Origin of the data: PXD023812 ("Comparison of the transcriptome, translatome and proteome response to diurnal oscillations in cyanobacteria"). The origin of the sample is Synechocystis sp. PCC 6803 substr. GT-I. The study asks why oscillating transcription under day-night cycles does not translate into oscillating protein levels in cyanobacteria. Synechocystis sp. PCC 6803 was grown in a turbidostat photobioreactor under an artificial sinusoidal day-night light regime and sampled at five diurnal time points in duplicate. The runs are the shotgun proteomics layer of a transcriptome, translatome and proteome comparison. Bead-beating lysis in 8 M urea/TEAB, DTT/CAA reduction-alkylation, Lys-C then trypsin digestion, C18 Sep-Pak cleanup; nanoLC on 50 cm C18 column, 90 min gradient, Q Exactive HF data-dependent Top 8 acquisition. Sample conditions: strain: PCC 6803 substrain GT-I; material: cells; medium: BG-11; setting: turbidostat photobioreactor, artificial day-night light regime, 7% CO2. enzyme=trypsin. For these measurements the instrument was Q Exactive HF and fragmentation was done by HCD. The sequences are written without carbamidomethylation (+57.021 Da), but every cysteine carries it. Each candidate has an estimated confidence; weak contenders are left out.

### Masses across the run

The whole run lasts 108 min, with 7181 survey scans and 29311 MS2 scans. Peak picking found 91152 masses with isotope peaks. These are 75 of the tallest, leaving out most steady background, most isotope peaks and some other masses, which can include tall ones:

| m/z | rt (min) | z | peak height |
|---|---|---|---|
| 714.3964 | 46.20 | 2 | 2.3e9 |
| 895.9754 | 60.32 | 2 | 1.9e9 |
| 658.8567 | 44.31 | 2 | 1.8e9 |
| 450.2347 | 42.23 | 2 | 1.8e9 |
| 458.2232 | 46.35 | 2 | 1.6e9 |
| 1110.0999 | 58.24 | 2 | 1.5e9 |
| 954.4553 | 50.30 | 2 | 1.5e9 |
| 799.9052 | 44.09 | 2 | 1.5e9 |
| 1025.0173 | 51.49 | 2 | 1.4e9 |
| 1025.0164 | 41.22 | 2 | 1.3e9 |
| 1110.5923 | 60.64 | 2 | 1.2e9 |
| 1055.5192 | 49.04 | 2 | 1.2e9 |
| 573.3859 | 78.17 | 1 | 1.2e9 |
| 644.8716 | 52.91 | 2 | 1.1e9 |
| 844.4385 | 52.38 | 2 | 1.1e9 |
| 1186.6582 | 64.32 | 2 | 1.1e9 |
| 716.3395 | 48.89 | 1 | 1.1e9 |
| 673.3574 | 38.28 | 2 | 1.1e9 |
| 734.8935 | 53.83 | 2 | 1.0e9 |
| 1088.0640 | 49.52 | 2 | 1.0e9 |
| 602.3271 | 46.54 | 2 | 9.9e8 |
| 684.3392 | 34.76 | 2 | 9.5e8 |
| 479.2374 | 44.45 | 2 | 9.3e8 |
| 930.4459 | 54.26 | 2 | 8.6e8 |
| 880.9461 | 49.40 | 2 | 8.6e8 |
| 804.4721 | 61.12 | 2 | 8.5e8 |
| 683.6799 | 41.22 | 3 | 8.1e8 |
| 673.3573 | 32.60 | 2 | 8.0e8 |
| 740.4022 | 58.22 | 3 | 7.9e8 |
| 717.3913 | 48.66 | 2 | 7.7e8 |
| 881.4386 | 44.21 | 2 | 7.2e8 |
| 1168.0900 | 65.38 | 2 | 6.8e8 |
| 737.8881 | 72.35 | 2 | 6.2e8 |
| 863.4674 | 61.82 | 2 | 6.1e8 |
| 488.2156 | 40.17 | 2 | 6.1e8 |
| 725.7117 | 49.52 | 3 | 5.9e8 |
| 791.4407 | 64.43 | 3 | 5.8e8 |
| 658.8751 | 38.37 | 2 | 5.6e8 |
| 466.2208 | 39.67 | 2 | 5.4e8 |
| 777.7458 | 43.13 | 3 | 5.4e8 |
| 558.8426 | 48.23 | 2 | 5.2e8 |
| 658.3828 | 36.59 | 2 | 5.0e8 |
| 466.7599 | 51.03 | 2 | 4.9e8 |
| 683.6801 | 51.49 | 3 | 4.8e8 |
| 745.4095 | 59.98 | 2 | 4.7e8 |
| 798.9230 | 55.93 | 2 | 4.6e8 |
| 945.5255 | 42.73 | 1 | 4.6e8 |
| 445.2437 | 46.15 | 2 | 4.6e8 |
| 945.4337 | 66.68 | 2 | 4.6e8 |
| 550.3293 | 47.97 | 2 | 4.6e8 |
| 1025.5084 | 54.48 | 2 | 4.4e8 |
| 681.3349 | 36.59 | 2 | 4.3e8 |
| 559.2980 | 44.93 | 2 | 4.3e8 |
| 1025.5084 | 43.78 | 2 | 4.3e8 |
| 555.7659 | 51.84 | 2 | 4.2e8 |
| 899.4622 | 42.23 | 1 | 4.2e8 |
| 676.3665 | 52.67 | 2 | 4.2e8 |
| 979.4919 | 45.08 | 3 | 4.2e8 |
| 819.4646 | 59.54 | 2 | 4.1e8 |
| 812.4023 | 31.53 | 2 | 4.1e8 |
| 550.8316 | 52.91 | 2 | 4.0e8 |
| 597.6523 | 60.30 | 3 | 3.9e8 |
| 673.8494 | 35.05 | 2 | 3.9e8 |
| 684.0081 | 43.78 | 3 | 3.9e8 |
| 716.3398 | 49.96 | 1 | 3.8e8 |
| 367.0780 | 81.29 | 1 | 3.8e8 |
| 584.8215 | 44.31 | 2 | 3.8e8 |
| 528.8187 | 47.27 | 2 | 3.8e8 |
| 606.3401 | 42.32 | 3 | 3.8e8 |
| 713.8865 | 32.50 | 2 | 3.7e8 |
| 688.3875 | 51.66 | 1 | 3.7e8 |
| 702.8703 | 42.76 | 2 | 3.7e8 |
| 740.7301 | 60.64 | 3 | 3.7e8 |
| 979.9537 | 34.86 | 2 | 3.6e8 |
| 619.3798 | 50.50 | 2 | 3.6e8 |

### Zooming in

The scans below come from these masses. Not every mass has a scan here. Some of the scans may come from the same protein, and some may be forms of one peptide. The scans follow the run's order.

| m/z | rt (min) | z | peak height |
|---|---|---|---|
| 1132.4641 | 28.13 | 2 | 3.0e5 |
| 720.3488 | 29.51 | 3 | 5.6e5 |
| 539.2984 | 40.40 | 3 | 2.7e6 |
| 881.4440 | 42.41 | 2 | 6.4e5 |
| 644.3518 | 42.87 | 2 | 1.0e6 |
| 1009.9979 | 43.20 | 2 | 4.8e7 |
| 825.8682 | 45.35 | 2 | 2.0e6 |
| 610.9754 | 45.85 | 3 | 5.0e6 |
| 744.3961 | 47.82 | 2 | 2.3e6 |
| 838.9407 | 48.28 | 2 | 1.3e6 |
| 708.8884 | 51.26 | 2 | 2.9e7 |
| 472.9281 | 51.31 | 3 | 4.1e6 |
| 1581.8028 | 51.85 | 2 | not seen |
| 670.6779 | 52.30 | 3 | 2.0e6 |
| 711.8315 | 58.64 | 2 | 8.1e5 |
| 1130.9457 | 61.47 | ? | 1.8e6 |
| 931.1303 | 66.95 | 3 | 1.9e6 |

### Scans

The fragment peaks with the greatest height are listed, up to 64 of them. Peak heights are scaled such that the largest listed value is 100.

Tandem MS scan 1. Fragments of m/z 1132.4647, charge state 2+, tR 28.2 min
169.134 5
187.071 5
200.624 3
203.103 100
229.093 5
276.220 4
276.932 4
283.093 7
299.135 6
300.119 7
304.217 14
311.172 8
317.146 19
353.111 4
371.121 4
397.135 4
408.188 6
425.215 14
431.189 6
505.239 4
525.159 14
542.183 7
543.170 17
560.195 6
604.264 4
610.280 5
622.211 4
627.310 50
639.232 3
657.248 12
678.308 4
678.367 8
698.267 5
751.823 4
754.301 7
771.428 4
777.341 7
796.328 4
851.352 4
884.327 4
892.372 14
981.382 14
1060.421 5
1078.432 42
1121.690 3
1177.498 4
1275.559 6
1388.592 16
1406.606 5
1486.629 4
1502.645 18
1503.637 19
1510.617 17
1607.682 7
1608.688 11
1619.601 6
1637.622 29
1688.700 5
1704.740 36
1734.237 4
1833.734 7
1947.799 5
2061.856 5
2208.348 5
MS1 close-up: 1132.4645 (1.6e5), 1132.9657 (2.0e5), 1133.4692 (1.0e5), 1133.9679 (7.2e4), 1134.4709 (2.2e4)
Ions assigned:
ion	m/z
y2 +PS	203.103
y3 +N	317.146
y4 +N	431.189
y6 +PV	627.310
y16	1607.682
y17 +P	1704.740
b2 +GE	187.071
b6	560.195
b7 +P	657.248
b8 +P	754.301
b9 +P	851.352
b17	1637.622
b19 +PV	1833.734
b20 +N	1947.799
y3-H2O	299.135
y3-NH3	300.119
y6-NH3	610.280
b6-H2O	542.183
b6-NH3	543.170
b7-H2O	639.232
b17-H2O	1619.601
int. NN	229.093
int. PVN	311.172
int. PVNN	425.215
y16 M+1	1608.688
Interpretation: GEGDSNPPPPSGEDN(+0.98)GEPVNNPS 0.80; or none of these 0.20
Protein: Cation or drug efflux system protein (slr0369, Q55584), if the peptide is right

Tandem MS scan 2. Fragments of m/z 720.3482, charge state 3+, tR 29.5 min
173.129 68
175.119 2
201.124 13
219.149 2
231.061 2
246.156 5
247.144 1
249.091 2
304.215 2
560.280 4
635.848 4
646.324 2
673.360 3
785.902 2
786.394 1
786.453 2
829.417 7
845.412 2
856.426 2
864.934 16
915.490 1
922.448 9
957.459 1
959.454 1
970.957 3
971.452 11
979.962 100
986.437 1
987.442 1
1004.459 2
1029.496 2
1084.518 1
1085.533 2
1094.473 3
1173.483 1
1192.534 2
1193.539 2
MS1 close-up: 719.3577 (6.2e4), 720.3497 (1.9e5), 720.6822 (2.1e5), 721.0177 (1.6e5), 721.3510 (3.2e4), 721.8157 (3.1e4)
Ions assigned:
ion	m/z
y1 +R	175.119
y2 +A	246.156
y5 +NAE	560.280
y6 +I	673.360
y7 +L	786.453
y8 +E	915.490
y11²⁺ +RQA	635.848
y14²⁺ +QGD	785.902
y15²⁺ +S	829.417
y16²⁺ +A	864.934
y17²⁺ +D	922.448
y18²⁺ +N(+0.98)	979.962
y19²⁺ +V	1029.496
b2 +TV	201.124
y16-NH3²⁺	856.426
y18-H2O²⁺	970.957
y18-NH3²⁺	971.452
a2	173.129
int. N(+0.98)D	231.061
Interpretation: TVN(+0.98)DASQGDRQAELINAEAR 0.99
Protein: CyanoP (psbP, P73952)

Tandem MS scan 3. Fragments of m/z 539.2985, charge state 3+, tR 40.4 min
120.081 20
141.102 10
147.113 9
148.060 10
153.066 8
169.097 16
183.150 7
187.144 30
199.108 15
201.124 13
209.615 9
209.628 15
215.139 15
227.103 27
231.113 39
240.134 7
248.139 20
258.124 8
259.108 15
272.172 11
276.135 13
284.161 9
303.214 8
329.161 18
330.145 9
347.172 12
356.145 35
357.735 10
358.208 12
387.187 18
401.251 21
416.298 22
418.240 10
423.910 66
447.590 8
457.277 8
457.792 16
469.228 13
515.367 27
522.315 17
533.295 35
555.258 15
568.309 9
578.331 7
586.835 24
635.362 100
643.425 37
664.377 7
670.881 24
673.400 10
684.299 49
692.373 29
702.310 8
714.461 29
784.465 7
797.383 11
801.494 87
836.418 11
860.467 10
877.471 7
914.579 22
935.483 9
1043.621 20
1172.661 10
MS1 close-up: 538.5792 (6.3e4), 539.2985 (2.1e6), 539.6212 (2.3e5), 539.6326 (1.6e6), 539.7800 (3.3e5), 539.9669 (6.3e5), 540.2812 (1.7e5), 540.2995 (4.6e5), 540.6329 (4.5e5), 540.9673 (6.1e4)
Ions assigned:
ion	m/z
y1 +K	147.113
y2 +R	303.214
y3 +L	416.298
y4 +V	515.367
y5 +Q	643.425
y6 +A	714.461
y6²⁺	357.735
y7 +S	801.494
y7²⁺	401.251
y8 +I	914.579
y8²⁺	457.792
y9 +E	1043.621
y9²⁺	522.315
y10 +E	1172.661
y10²⁺	586.835
y11²⁺ +P	635.362
y11³⁺	423.910
y12²⁺ +A	670.881
y12³⁺	447.590
b2 +QF	276.135
b3 +A	347.172
b6 +PEE	702.310
y7-NH3	784.465
b2-H2O	258.124
b2-NH3	259.108
b3-H2O	329.161
b3-NH3	330.145
b5-H2O	555.258
b6-H2O	684.299
b7-H2O	797.383
a2	248.139
precursor-H2O³⁺	533.295
int. AP-CO	141.102
int. AP	169.097
int. PE-CO	199.108
int. IS	201.124
int. PE	227.103
int. PEE	356.145
int. PEEI	469.228
immonium F	120.081
Interpretation: QFAPEEISAQVLRK 0.99
Protein: Chaperone protein DnaK2 (dnaK2, P22358)

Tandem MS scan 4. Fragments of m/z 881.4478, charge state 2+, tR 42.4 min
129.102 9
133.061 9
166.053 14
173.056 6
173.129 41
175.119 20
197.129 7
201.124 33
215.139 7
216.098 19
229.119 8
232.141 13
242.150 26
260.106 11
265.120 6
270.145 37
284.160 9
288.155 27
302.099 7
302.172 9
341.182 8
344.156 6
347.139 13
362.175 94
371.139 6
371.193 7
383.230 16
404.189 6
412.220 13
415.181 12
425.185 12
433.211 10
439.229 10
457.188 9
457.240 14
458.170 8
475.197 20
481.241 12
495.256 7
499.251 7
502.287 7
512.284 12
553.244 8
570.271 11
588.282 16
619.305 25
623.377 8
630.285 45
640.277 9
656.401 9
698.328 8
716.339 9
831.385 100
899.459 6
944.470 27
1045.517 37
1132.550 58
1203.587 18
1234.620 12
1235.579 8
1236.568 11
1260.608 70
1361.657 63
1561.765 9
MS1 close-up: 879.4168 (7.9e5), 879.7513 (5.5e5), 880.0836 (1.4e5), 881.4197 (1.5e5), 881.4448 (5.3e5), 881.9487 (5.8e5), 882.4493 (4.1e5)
Ions assigned:
ion	m/z
y1 +R	175.119
y5	619.305
y7 +PD	831.385
y8 +L	944.470
y9 +T	1045.517
y10 +S	1132.550
y11 +A	1203.587
y12 +G	1260.608
y13 +T	1361.657
y15 +SI	1561.765
b2 +SI	201.124
b3 +S	288.155
b5 +IT	502.287
b3-H2O	270.145
b4-H2O	383.230
a2	173.129
int. IT-H2O	197.129
int. IT	215.139
int. GAS	216.098
int. EV	229.119
int. SIT-H2O	284.160
int. SIT	302.172
Interpretation: SISITGASTLPDTEVDR 0.99
Protein: Chaperone protein DnaK2 (dnaK2, P22358)

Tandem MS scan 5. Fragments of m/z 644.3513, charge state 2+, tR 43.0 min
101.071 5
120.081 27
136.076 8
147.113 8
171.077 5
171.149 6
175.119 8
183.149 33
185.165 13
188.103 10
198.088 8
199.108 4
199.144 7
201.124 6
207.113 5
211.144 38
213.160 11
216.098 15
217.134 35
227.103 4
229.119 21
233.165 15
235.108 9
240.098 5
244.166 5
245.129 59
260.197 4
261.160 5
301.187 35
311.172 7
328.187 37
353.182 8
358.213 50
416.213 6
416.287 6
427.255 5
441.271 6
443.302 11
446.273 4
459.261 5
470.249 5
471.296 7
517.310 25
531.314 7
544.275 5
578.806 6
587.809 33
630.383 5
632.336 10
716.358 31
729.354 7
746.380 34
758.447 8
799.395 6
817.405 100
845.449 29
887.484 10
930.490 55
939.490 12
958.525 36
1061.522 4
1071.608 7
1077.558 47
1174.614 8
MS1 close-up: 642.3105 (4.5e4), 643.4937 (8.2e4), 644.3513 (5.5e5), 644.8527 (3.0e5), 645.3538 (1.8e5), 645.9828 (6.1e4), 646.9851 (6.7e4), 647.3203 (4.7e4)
Ions assigned:
ion	m/z
y1 +K	147.113
y2 +P	244.166
y3 +G	301.187
y4 +D	416.213
y5 +Q	544.275
y7 +AT	716.358
y8 +T	817.405
y9 +I	930.490
y10 +F	1077.558
y11 +P	1174.614
y11²⁺	587.809
b2 +LP	211.144
b3 +F	358.213
b4 +I	471.296
y8-H2O	799.395
y11-H2O²⁺	578.806
a2	183.149
a4	443.302
int. PF-CO	217.134
int. FI-CO	233.165
int. PF	245.129
int. FI	261.160
int. PFIT	459.261
immonium Q	101.071
immonium F	120.081
Interpretation: LPFITATQDGPK 0.99
Protein: Chaperone protein DnaK2 (dnaK2, P22358)

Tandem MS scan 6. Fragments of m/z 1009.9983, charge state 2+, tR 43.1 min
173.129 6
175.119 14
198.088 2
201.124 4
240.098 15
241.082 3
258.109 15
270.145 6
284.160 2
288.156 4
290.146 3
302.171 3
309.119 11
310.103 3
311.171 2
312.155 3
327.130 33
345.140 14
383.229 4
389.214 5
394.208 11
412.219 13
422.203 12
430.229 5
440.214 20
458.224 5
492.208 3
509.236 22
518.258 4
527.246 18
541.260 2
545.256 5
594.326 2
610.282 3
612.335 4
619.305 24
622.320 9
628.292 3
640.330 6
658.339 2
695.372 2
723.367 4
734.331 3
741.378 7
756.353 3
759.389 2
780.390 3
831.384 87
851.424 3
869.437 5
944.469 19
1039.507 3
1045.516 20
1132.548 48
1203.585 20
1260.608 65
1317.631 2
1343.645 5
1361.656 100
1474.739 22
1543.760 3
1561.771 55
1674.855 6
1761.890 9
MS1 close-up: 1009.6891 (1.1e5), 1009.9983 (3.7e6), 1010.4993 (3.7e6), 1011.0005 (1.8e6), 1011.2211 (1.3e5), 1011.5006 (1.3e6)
Compared with scan 4, this peptide measures about 257.10 Da heavier. Recurring here: scan 4's y7, y8, y9, y10, y11, y12, y13 and y15. Moved by the same mass: that scan's b2 to 458.224 (b4 here), b3 to 545.256 (b5 here), b5 to 759.389 (b7 here).
Ions assigned:
ion	m/z
y1 +R	175.119
y2 +D	290.146
y3 +V	389.214
y4 +E	518.258
y5 +T	619.305
y6 +D	734.331
y7 +P	831.384
y8 +L	944.469
y9 +T	1045.516
y10 +S	1132.548
y11 +A	1203.585
y12 +G	1260.608
y13 +T	1361.656
y14 +I	1474.739
y15 +S	1561.771
y16 +I	1674.855
y17 +S	1761.890
b2 +EQ	258.109
b3 +S	345.140
b4 +I	458.224
b5 +S	545.256
b6 +I	658.339
b7 +T	759.389
y13-H2O	1343.645
y15-H2O	1543.760
b2-H2O	240.098
b2-NH3	241.082
b3-H2O	327.130
b4-H2O	440.214
b5-H2O	527.246
b6-H2O	640.330
b7-H2O	741.378
b9-H2O	869.437
a4	430.229
int. SI-CO	173.129
int. SI	201.124
int. SIS-H2O	270.145
int. SIT-H2O	284.160
int. SIS	288.156
int. SIT	302.171
Interpretation: EQSISITGASTLPDTEVDR 0.99
Protein: Chaperone protein DnaK2 (dnaK2, P22358)

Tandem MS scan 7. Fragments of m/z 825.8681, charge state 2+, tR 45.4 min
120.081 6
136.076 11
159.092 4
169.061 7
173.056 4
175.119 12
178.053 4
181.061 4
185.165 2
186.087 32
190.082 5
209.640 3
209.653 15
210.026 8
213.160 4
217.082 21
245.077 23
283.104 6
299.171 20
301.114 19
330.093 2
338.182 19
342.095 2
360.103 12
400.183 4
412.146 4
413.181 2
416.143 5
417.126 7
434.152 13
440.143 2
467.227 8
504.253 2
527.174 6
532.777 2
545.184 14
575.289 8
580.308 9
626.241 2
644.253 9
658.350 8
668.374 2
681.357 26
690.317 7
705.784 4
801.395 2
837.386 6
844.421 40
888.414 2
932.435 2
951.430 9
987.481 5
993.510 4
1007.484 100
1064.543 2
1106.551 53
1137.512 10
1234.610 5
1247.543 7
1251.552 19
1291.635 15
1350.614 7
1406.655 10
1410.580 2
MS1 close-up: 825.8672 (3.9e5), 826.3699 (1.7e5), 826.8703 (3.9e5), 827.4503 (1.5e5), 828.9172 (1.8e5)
Ions assigned:
ion	m/z
y1 +R	175.119
y2 +Y	338.182
y3 +E	467.227
y4 +L	580.308
y5 +T	681.357
y6 +Y	844.421
y7 +Y	1007.484
y8 +V	1106.551
y9 +Q	1234.610
y10 +G	1291.635
y11 +D	1406.655
b2 +DE	245.077
b3 +D	360.103
b4 +G	417.126
b5 +Q	545.184
b6 +V	644.253
b3-H2O	342.095
b5-H2O	527.174
b6-H2O	626.241
a2	217.082
int. DG	173.056
int. GQ	186.087
int. DGQ	301.114
int. DGQV	400.183
immonium Y	136.076
Interpretation: DEDGQVYYTLEYR 0.99
Protein: CyanoP (psbP, P73952)

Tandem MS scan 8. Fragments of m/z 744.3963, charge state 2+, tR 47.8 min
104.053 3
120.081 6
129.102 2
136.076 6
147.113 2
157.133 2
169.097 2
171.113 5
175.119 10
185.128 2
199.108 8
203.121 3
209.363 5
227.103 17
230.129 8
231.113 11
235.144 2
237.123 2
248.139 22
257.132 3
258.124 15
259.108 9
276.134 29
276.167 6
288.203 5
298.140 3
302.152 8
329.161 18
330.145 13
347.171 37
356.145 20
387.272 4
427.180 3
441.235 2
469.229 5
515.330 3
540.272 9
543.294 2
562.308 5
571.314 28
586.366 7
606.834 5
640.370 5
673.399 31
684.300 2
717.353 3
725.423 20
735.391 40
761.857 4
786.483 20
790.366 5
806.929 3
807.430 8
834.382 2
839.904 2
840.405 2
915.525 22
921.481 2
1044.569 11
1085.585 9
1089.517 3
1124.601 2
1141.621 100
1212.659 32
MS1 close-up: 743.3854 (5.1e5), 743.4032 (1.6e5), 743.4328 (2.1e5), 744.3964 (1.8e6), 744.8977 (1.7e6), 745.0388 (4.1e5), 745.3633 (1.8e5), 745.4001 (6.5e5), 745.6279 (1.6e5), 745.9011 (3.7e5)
Relative to scan 3, the neutral mass is about 128.10 Da lighter. Shared peaks include that scan's b2 and b3. Moved by the same mass: that scan's y2 to 175.119 (y1 here), y3 to 288.203 (y2 here), y4 to 387.272 (y3 here), y5 to 515.330 (y4 here), y6 to 586.366 (y5 here).
Ions assigned:
ion	m/z
y1 +R	175.119
y2 +L	288.203
y3 +V	387.272
y4 +Q	515.330
y5 +A	586.366
y6 +S	673.399
y7 +I	786.483
y8 +E	915.525
y9 +E	1044.569
y10 +P	1141.621
y10²⁺	571.314
y11 +A	1212.659
y11²⁺	606.834
b2 +QF	276.134
b3 +A	347.171
y10-NH3	1124.601
y10-H2O²⁺	562.308
b2-H2O	258.124
b2-NH3	259.108
b3-H2O	329.161
b3-NH3	330.145
b6-H2O	684.300
a2	248.139
precursor-H2O²⁺	735.391
int. AP	169.097
int. PE-CO	199.108
int. PE	227.103
int. APE	298.140
int. PEE	356.145
int. APEE	427.180
int. PEEI	469.229
immonium F	120.081
Interpretation: QFAPEEISAQVLR 0.99
Protein: Chaperone protein DnaK2 (dnaK2, P22358)

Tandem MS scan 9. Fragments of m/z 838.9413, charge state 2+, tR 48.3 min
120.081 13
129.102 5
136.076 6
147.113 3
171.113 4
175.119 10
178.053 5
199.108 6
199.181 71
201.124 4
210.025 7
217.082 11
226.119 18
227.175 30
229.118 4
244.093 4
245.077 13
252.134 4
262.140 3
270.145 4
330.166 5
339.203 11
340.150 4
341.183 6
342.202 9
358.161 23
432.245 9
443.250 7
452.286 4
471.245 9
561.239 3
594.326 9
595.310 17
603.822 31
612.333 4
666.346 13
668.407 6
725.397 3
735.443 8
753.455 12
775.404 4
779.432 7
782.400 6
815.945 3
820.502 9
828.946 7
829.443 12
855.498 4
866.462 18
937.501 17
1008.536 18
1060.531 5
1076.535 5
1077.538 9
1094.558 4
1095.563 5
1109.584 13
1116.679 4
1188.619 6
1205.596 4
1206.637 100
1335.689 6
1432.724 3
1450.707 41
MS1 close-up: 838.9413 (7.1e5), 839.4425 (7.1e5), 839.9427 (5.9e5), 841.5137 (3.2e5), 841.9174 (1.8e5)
Ions assigned:
ion	m/z
y1 +K	147.113
y2 +D	262.140
y4 +GL	432.245
y5 +Y	595.310
y6 +A	666.346
y7 +L	779.432
y8 +S	866.462
y9 +A	937.501
y10 +A	1008.536
y11 +T	1109.584
y12 +P	1206.637
y12²⁺	603.822
y13 +E	1335.689
y14 +N(+0.98)	1450.707
y15²⁺ +I	782.400
b2 +II	227.175
b3 +N(+0.98)	342.202
b4 +E	471.245
y1-H2O	129.102
y12-H2O	1188.619
a2	199.181
a4	443.250
int. GL	171.113
int. PT	199.108
int. SL	201.124
int. N(+0.98)E-CO	217.082
int. IN(+0.98)	229.118
int. N(+0.98)E	245.077
int. PTA-H2O	252.134
int. PTA	270.145
int. IN(+0.98)E-H2O	340.150
int. PTAA	341.183
int. IN(+0.98)E	358.161
immonium Y	136.076
Interpretation: IIN(+0.98)EPTAASLAYGLDK 0.99
Protein: Chaperone protein DnaK2 (dnaK2, P22358)

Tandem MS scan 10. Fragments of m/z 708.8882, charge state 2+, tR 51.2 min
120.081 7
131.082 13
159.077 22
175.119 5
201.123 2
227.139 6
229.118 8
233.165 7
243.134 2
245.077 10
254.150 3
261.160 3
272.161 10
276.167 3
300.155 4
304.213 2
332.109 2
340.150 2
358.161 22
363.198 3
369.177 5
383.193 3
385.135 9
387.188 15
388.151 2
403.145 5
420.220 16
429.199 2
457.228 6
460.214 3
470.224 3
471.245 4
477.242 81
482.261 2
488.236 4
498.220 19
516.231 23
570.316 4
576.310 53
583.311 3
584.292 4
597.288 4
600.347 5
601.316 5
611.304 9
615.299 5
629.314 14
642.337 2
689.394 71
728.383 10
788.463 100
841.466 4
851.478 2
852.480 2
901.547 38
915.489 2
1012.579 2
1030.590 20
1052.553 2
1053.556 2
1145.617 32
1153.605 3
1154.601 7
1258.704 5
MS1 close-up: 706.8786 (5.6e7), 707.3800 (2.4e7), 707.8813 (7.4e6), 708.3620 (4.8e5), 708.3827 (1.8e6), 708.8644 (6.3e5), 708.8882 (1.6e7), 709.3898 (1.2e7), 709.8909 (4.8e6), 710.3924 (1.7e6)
Ions assigned:
ion	m/z
y1 +R	175.119
y2 +T	276.167
y3 +S	363.198
y4 +G	420.220
y5 +G	477.242
y6 +V	576.310
y7 +L	689.394
y8 +V	788.463
y9 +I	901.547
y10 +E	1030.590
y11 +D	1145.617
y12 +L	1258.704
b2 +SA	159.077
b3 +L	272.161
b4 +D	387.188
b5 +E	516.231
b6 +I	629.314
b7 +V	728.383
b8 +L	841.466
y5-NH3	460.214
y10-H2O	1012.579
b3-H2O	254.150
b4-H2O	369.177
b5-H2O	498.220
b6-H2O	611.304
a2	131.082
a5	488.236
a6	601.316
int. LD-CO	201.123
int. LD	229.118
int. EI	243.134
int. DE	245.077
int. ALD	300.155
int. LDE-H2O	340.150
int. LDE	358.161
int. ALDE	429.199
int. DEIV	457.228
int. LDEI	471.245
Interpretation: SALDEIVLVGGSTR 0.99
Protein: Chaperone protein DnaK2 (dnaK2, P22358)

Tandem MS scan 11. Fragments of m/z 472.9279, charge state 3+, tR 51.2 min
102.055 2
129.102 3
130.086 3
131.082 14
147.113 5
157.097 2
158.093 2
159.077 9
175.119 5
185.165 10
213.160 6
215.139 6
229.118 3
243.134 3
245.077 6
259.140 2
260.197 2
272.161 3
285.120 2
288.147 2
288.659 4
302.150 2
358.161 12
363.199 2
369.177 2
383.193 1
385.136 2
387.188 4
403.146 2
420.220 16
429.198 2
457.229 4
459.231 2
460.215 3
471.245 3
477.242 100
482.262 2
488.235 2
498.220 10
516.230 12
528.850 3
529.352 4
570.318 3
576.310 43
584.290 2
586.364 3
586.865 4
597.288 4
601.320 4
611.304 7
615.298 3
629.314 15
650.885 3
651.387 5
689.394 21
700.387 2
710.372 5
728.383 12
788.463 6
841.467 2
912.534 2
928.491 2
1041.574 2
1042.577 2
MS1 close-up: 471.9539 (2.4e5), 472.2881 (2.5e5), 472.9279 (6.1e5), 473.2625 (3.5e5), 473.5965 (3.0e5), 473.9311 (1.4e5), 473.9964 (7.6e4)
The same neutral mass as scan 10, at another charge and at about the same time. The peaks in common include scan 10's b8, y1, y3, y4, y5, y6, y7 and y8.
Ions assigned:
ion	m/z
y1 +R	175.119
y3 +ST	363.199
y4 +G	420.220
y5 +G	477.242
y6 +V	576.310
y6²⁺	288.659
y7 +L	689.394
y8 +V	788.463
b2 +SA	159.077
b3 +L	272.161
b4 +D	387.188
b5 +E	516.230
b6 +I	629.314
b7 +V	728.383
b8 +L	841.467
y1-NH3	158.093
y2-NH3	259.140
y5-H2O	459.231
y5-NH3	460.215
b4-H2O	369.177
b5-H2O	498.220
b6-H2O	611.304
b7-H2O	710.372
a2	131.082
a5	488.235
a6	601.320
a7	700.387
int. VG-CO	129.102
int. VG	157.097
int. IV-CO	185.165
int. IV	213.160
int. EI-CO	215.139
int. LD	229.118
int. EI	243.134
int. DE	245.077
int. LDE	358.161
int. ALDE	429.198
int. DEIV	457.229
int. LDEI	471.245
immonium E	102.055
Interpretation: SALDEIVLVGGSTR 0.99
Protein: Chaperone protein DnaK2 (dnaK2, P22358)

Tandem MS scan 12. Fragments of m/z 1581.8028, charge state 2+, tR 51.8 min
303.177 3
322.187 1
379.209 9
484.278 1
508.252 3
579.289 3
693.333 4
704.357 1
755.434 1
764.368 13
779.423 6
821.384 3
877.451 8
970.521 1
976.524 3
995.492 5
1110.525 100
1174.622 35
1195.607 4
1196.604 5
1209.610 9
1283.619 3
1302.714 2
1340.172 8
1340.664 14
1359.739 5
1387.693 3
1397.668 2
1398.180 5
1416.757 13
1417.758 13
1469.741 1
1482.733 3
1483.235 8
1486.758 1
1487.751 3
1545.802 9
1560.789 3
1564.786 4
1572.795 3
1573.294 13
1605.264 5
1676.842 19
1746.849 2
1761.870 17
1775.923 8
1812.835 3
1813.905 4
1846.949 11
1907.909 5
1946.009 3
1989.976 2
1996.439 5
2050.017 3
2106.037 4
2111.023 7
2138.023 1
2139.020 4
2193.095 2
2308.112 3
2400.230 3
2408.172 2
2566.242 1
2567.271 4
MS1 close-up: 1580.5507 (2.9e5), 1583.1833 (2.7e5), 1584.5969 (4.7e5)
Ions assigned:
ion	m/z
y2 +FR	322.187
y3 +G	379.209
y4 +E	508.252
y5 +A	579.289
y6 +N	693.333
y7 +A	764.368
y8 +I	877.451
y9 +V	976.524
y11 +PT	1174.622
y12 +K	1302.714
y13 +G	1359.739
y14 +G	1416.757
y15 +E	1545.802
y16 +M	1676.842
y17 +V	1775.923
y18 +A	1846.949
y19 +V	1946.009
y20 +C	2106.037
y21 +S	2193.095
y23 +TN	2408.172
y25 +GT	2566.242
y25²⁺	1283.619
y26²⁺ +L	1340.172
y27²⁺ +D	1397.668
y29²⁺ +GI	1482.733
b5	484.278
b8 +LGT	755.434
b10 +TN	970.521
b14	1387.693
b15 +V	1486.758
b17 +ME	1746.849
b15-NH3	1469.741
b26-NH3	2567.271
precursor-H2O²⁺	1572.795
precursor-NH3²⁺	1573.294
y26²⁺ M+1	1340.664
y27²⁺ M+1	1398.180
y14 M+1	1417.758
y29²⁺ M+1	1483.235
Interpretation: VVGIDLGTTNSCVAVMEGGKPTVIANAEGFR 0.99
Protein: Chaperone protein DnaK2 (dnaK2, P22358)

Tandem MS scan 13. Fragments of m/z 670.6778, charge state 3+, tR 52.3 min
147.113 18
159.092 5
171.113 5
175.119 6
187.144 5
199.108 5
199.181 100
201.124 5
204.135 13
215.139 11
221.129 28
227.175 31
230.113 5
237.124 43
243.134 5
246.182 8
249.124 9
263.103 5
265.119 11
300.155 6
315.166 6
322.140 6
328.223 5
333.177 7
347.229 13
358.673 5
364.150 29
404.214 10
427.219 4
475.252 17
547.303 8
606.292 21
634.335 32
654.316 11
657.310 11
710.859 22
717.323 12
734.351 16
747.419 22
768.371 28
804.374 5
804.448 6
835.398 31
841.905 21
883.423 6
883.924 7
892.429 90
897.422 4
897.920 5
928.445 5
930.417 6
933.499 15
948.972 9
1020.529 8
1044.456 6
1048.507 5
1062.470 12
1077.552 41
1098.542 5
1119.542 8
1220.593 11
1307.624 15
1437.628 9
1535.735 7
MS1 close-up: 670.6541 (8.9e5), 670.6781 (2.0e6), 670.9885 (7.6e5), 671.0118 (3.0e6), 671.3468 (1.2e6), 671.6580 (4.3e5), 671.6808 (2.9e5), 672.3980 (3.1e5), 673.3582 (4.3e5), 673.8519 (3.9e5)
Ions assigned:
ion	m/z
y1 +K	147.113
y2 +V	246.182
y3 +T	347.229
y8	1048.507
y9 +A	1119.542
y10 +T	1220.593
y11 +S	1307.624
y11²⁺	654.316
y12²⁺ +L	710.859
y13 +D	1535.735
y13²⁺	768.371
y14²⁺ +F	841.905
y15²⁺ +T	892.429
y16²⁺ +I	948.972
b2 +LI	227.175
b3 +T	328.223
y15-H2O²⁺	883.423
y15-NH3²⁺	883.924
a2	199.181
int. IT-CO	187.144
int. LS	201.124
int. IT	215.139
int. TF-CO	221.129
int. TF	249.124
int. FD	263.103
int. TFD	364.150
immonium W	159.092
Interpretation: LITFDLSTAEDRWDTVK 0.99
Protein: CyanoP (psbP, P73952)

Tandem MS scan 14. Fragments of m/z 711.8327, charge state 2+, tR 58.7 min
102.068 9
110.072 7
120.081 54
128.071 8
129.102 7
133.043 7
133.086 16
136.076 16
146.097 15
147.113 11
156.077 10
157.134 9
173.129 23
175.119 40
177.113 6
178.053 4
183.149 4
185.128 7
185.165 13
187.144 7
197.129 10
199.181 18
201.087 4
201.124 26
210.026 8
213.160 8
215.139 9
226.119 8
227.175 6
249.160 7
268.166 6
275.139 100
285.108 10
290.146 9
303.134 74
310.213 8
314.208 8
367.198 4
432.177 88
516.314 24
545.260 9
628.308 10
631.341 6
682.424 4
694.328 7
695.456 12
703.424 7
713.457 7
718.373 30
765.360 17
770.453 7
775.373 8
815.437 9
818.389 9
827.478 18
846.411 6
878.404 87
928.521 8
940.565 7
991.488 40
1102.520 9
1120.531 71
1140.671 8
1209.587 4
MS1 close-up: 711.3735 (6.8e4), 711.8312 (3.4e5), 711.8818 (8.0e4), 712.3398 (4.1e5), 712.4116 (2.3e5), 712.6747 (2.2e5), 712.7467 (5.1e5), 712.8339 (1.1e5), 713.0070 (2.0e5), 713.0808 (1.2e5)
Ions assigned:
ion	m/z
y1 +R	175.119
y2 +D	290.146
y4 +LI	516.314
y5 +D	631.341
y6 +S	718.373
y7 +C	878.404
y8 +I	991.488
y9 +E	1120.531
b2 +(+26.02)-FE	303.134
b3 +E	432.177
b4 +I	545.260
y9-H2O	1102.520
a1	146.097
a2	275.139
int. LI-CO	199.181
int. LI	227.175
immonium F	120.081
immonium C(cam)	133.043
Interpretation: (+26.02)-FEEICSDLIDR 0.85; or none of these 0.15
Protein: Chaperone protein DnaK2 (dnaK2, P22358)

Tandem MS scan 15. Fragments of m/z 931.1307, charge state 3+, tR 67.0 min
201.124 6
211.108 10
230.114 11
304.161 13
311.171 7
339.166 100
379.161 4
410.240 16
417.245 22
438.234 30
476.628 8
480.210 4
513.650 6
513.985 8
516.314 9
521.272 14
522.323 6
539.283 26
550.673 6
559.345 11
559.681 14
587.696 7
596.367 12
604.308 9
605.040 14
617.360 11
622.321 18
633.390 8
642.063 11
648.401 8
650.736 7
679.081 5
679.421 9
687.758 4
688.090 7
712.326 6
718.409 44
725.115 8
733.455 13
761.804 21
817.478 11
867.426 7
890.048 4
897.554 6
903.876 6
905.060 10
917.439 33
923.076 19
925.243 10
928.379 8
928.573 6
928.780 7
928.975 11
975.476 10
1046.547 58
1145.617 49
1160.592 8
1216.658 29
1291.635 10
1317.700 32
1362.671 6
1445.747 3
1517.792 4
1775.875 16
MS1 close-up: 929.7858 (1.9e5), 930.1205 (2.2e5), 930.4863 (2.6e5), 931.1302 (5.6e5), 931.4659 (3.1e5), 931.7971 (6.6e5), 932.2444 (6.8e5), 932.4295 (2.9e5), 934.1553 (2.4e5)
Ions assigned:
ion	m/z
y2 +ER	304.161
y3 +L	417.245
y4 +V	516.314
y5 +T	617.360
y6 +T	718.409
y7 +V	817.478
y9 +DN	1046.547
y10 +V	1145.617
y11 +A	1216.658
y12 +T	1317.700
y13 +Q	1445.747
y17	1775.875
b2 +(-17.03)-QV	211.108
b3 +Q	339.166
b4 +V	438.234
b5 +T	539.283
b8 +TNY	917.439
y18-H2O²⁺	928.975
b5-H2O	521.272
b6-H2O	622.321
a3	311.171
a4	410.240
int. VT	201.124
int. QT	230.114
int. TNY	379.161
int. TTNY	480.210
Interpretation: (-17.03)-QVQVTTNYVGSDAQTAVDNVTTVLER 0.99
Protein: Cation or drug efflux system protein (slr0369, Q55584)

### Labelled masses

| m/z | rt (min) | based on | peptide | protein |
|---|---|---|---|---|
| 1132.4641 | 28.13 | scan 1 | GEGDSNPPPPSGEDN(+0.98)GEPVNNPS (uncertain) | Cation or drug efflux system protein (Q55584), if the peptide is right |
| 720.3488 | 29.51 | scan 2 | TVN(+0.98)DASQGDRQAELINAEAR | psbP |
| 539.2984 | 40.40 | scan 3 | QFAPEEISAQVLRK | dnaK2 |
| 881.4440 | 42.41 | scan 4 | SISITGASTLPDTEVDR | dnaK2 |
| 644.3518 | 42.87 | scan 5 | LPFITATQDGPK | dnaK2 |
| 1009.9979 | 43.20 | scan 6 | EQSISITGASTLPDTEVDR | dnaK2 |
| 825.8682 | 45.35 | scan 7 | DEDGQVYYTLEYR | psbP |
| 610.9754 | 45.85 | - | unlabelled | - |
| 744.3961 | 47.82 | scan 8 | QFAPEEISAQVLR | dnaK2 |
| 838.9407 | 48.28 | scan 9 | IIN(+0.98)EPTAASLAYGLDK | dnaK2 |
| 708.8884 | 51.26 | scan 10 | SALDEIVLVGGSTR | dnaK2 |
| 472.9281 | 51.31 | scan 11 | SALDEIVLVGGSTR | dnaK2 |
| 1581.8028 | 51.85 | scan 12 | VVGIDLGTTNSCVAVMEGGKPTVIANAEGFR | dnaK2 |
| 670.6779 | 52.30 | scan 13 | LITFDLSTAEDRWDTVK | psbP |
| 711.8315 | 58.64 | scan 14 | (+26.02)-FEEICSDLIDR | dnaK2 |
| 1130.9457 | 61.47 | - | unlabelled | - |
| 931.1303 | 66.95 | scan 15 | (-17.03)-QVQVTTNYVGSDAQTAVDNVTTVLER | Cation or drug efflux system protein (Q55584) |

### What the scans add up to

- Scans 2, 7 and 13: 3 peptides of CyanoP (psbP, P73952). These scans cover residues 105-137 and 159-175 of its 188 residues.
- Scans 3, 4, 5, 6, 8, 9, 10, 11, 12 and 14: 9 peptides of Chaperone protein DnaK2 (dnaK2, P22358). These scans cover residues 4-34, 109-122, 168-183, 278-289, 300-310, 327-340 and 491-509 of its 636 residues.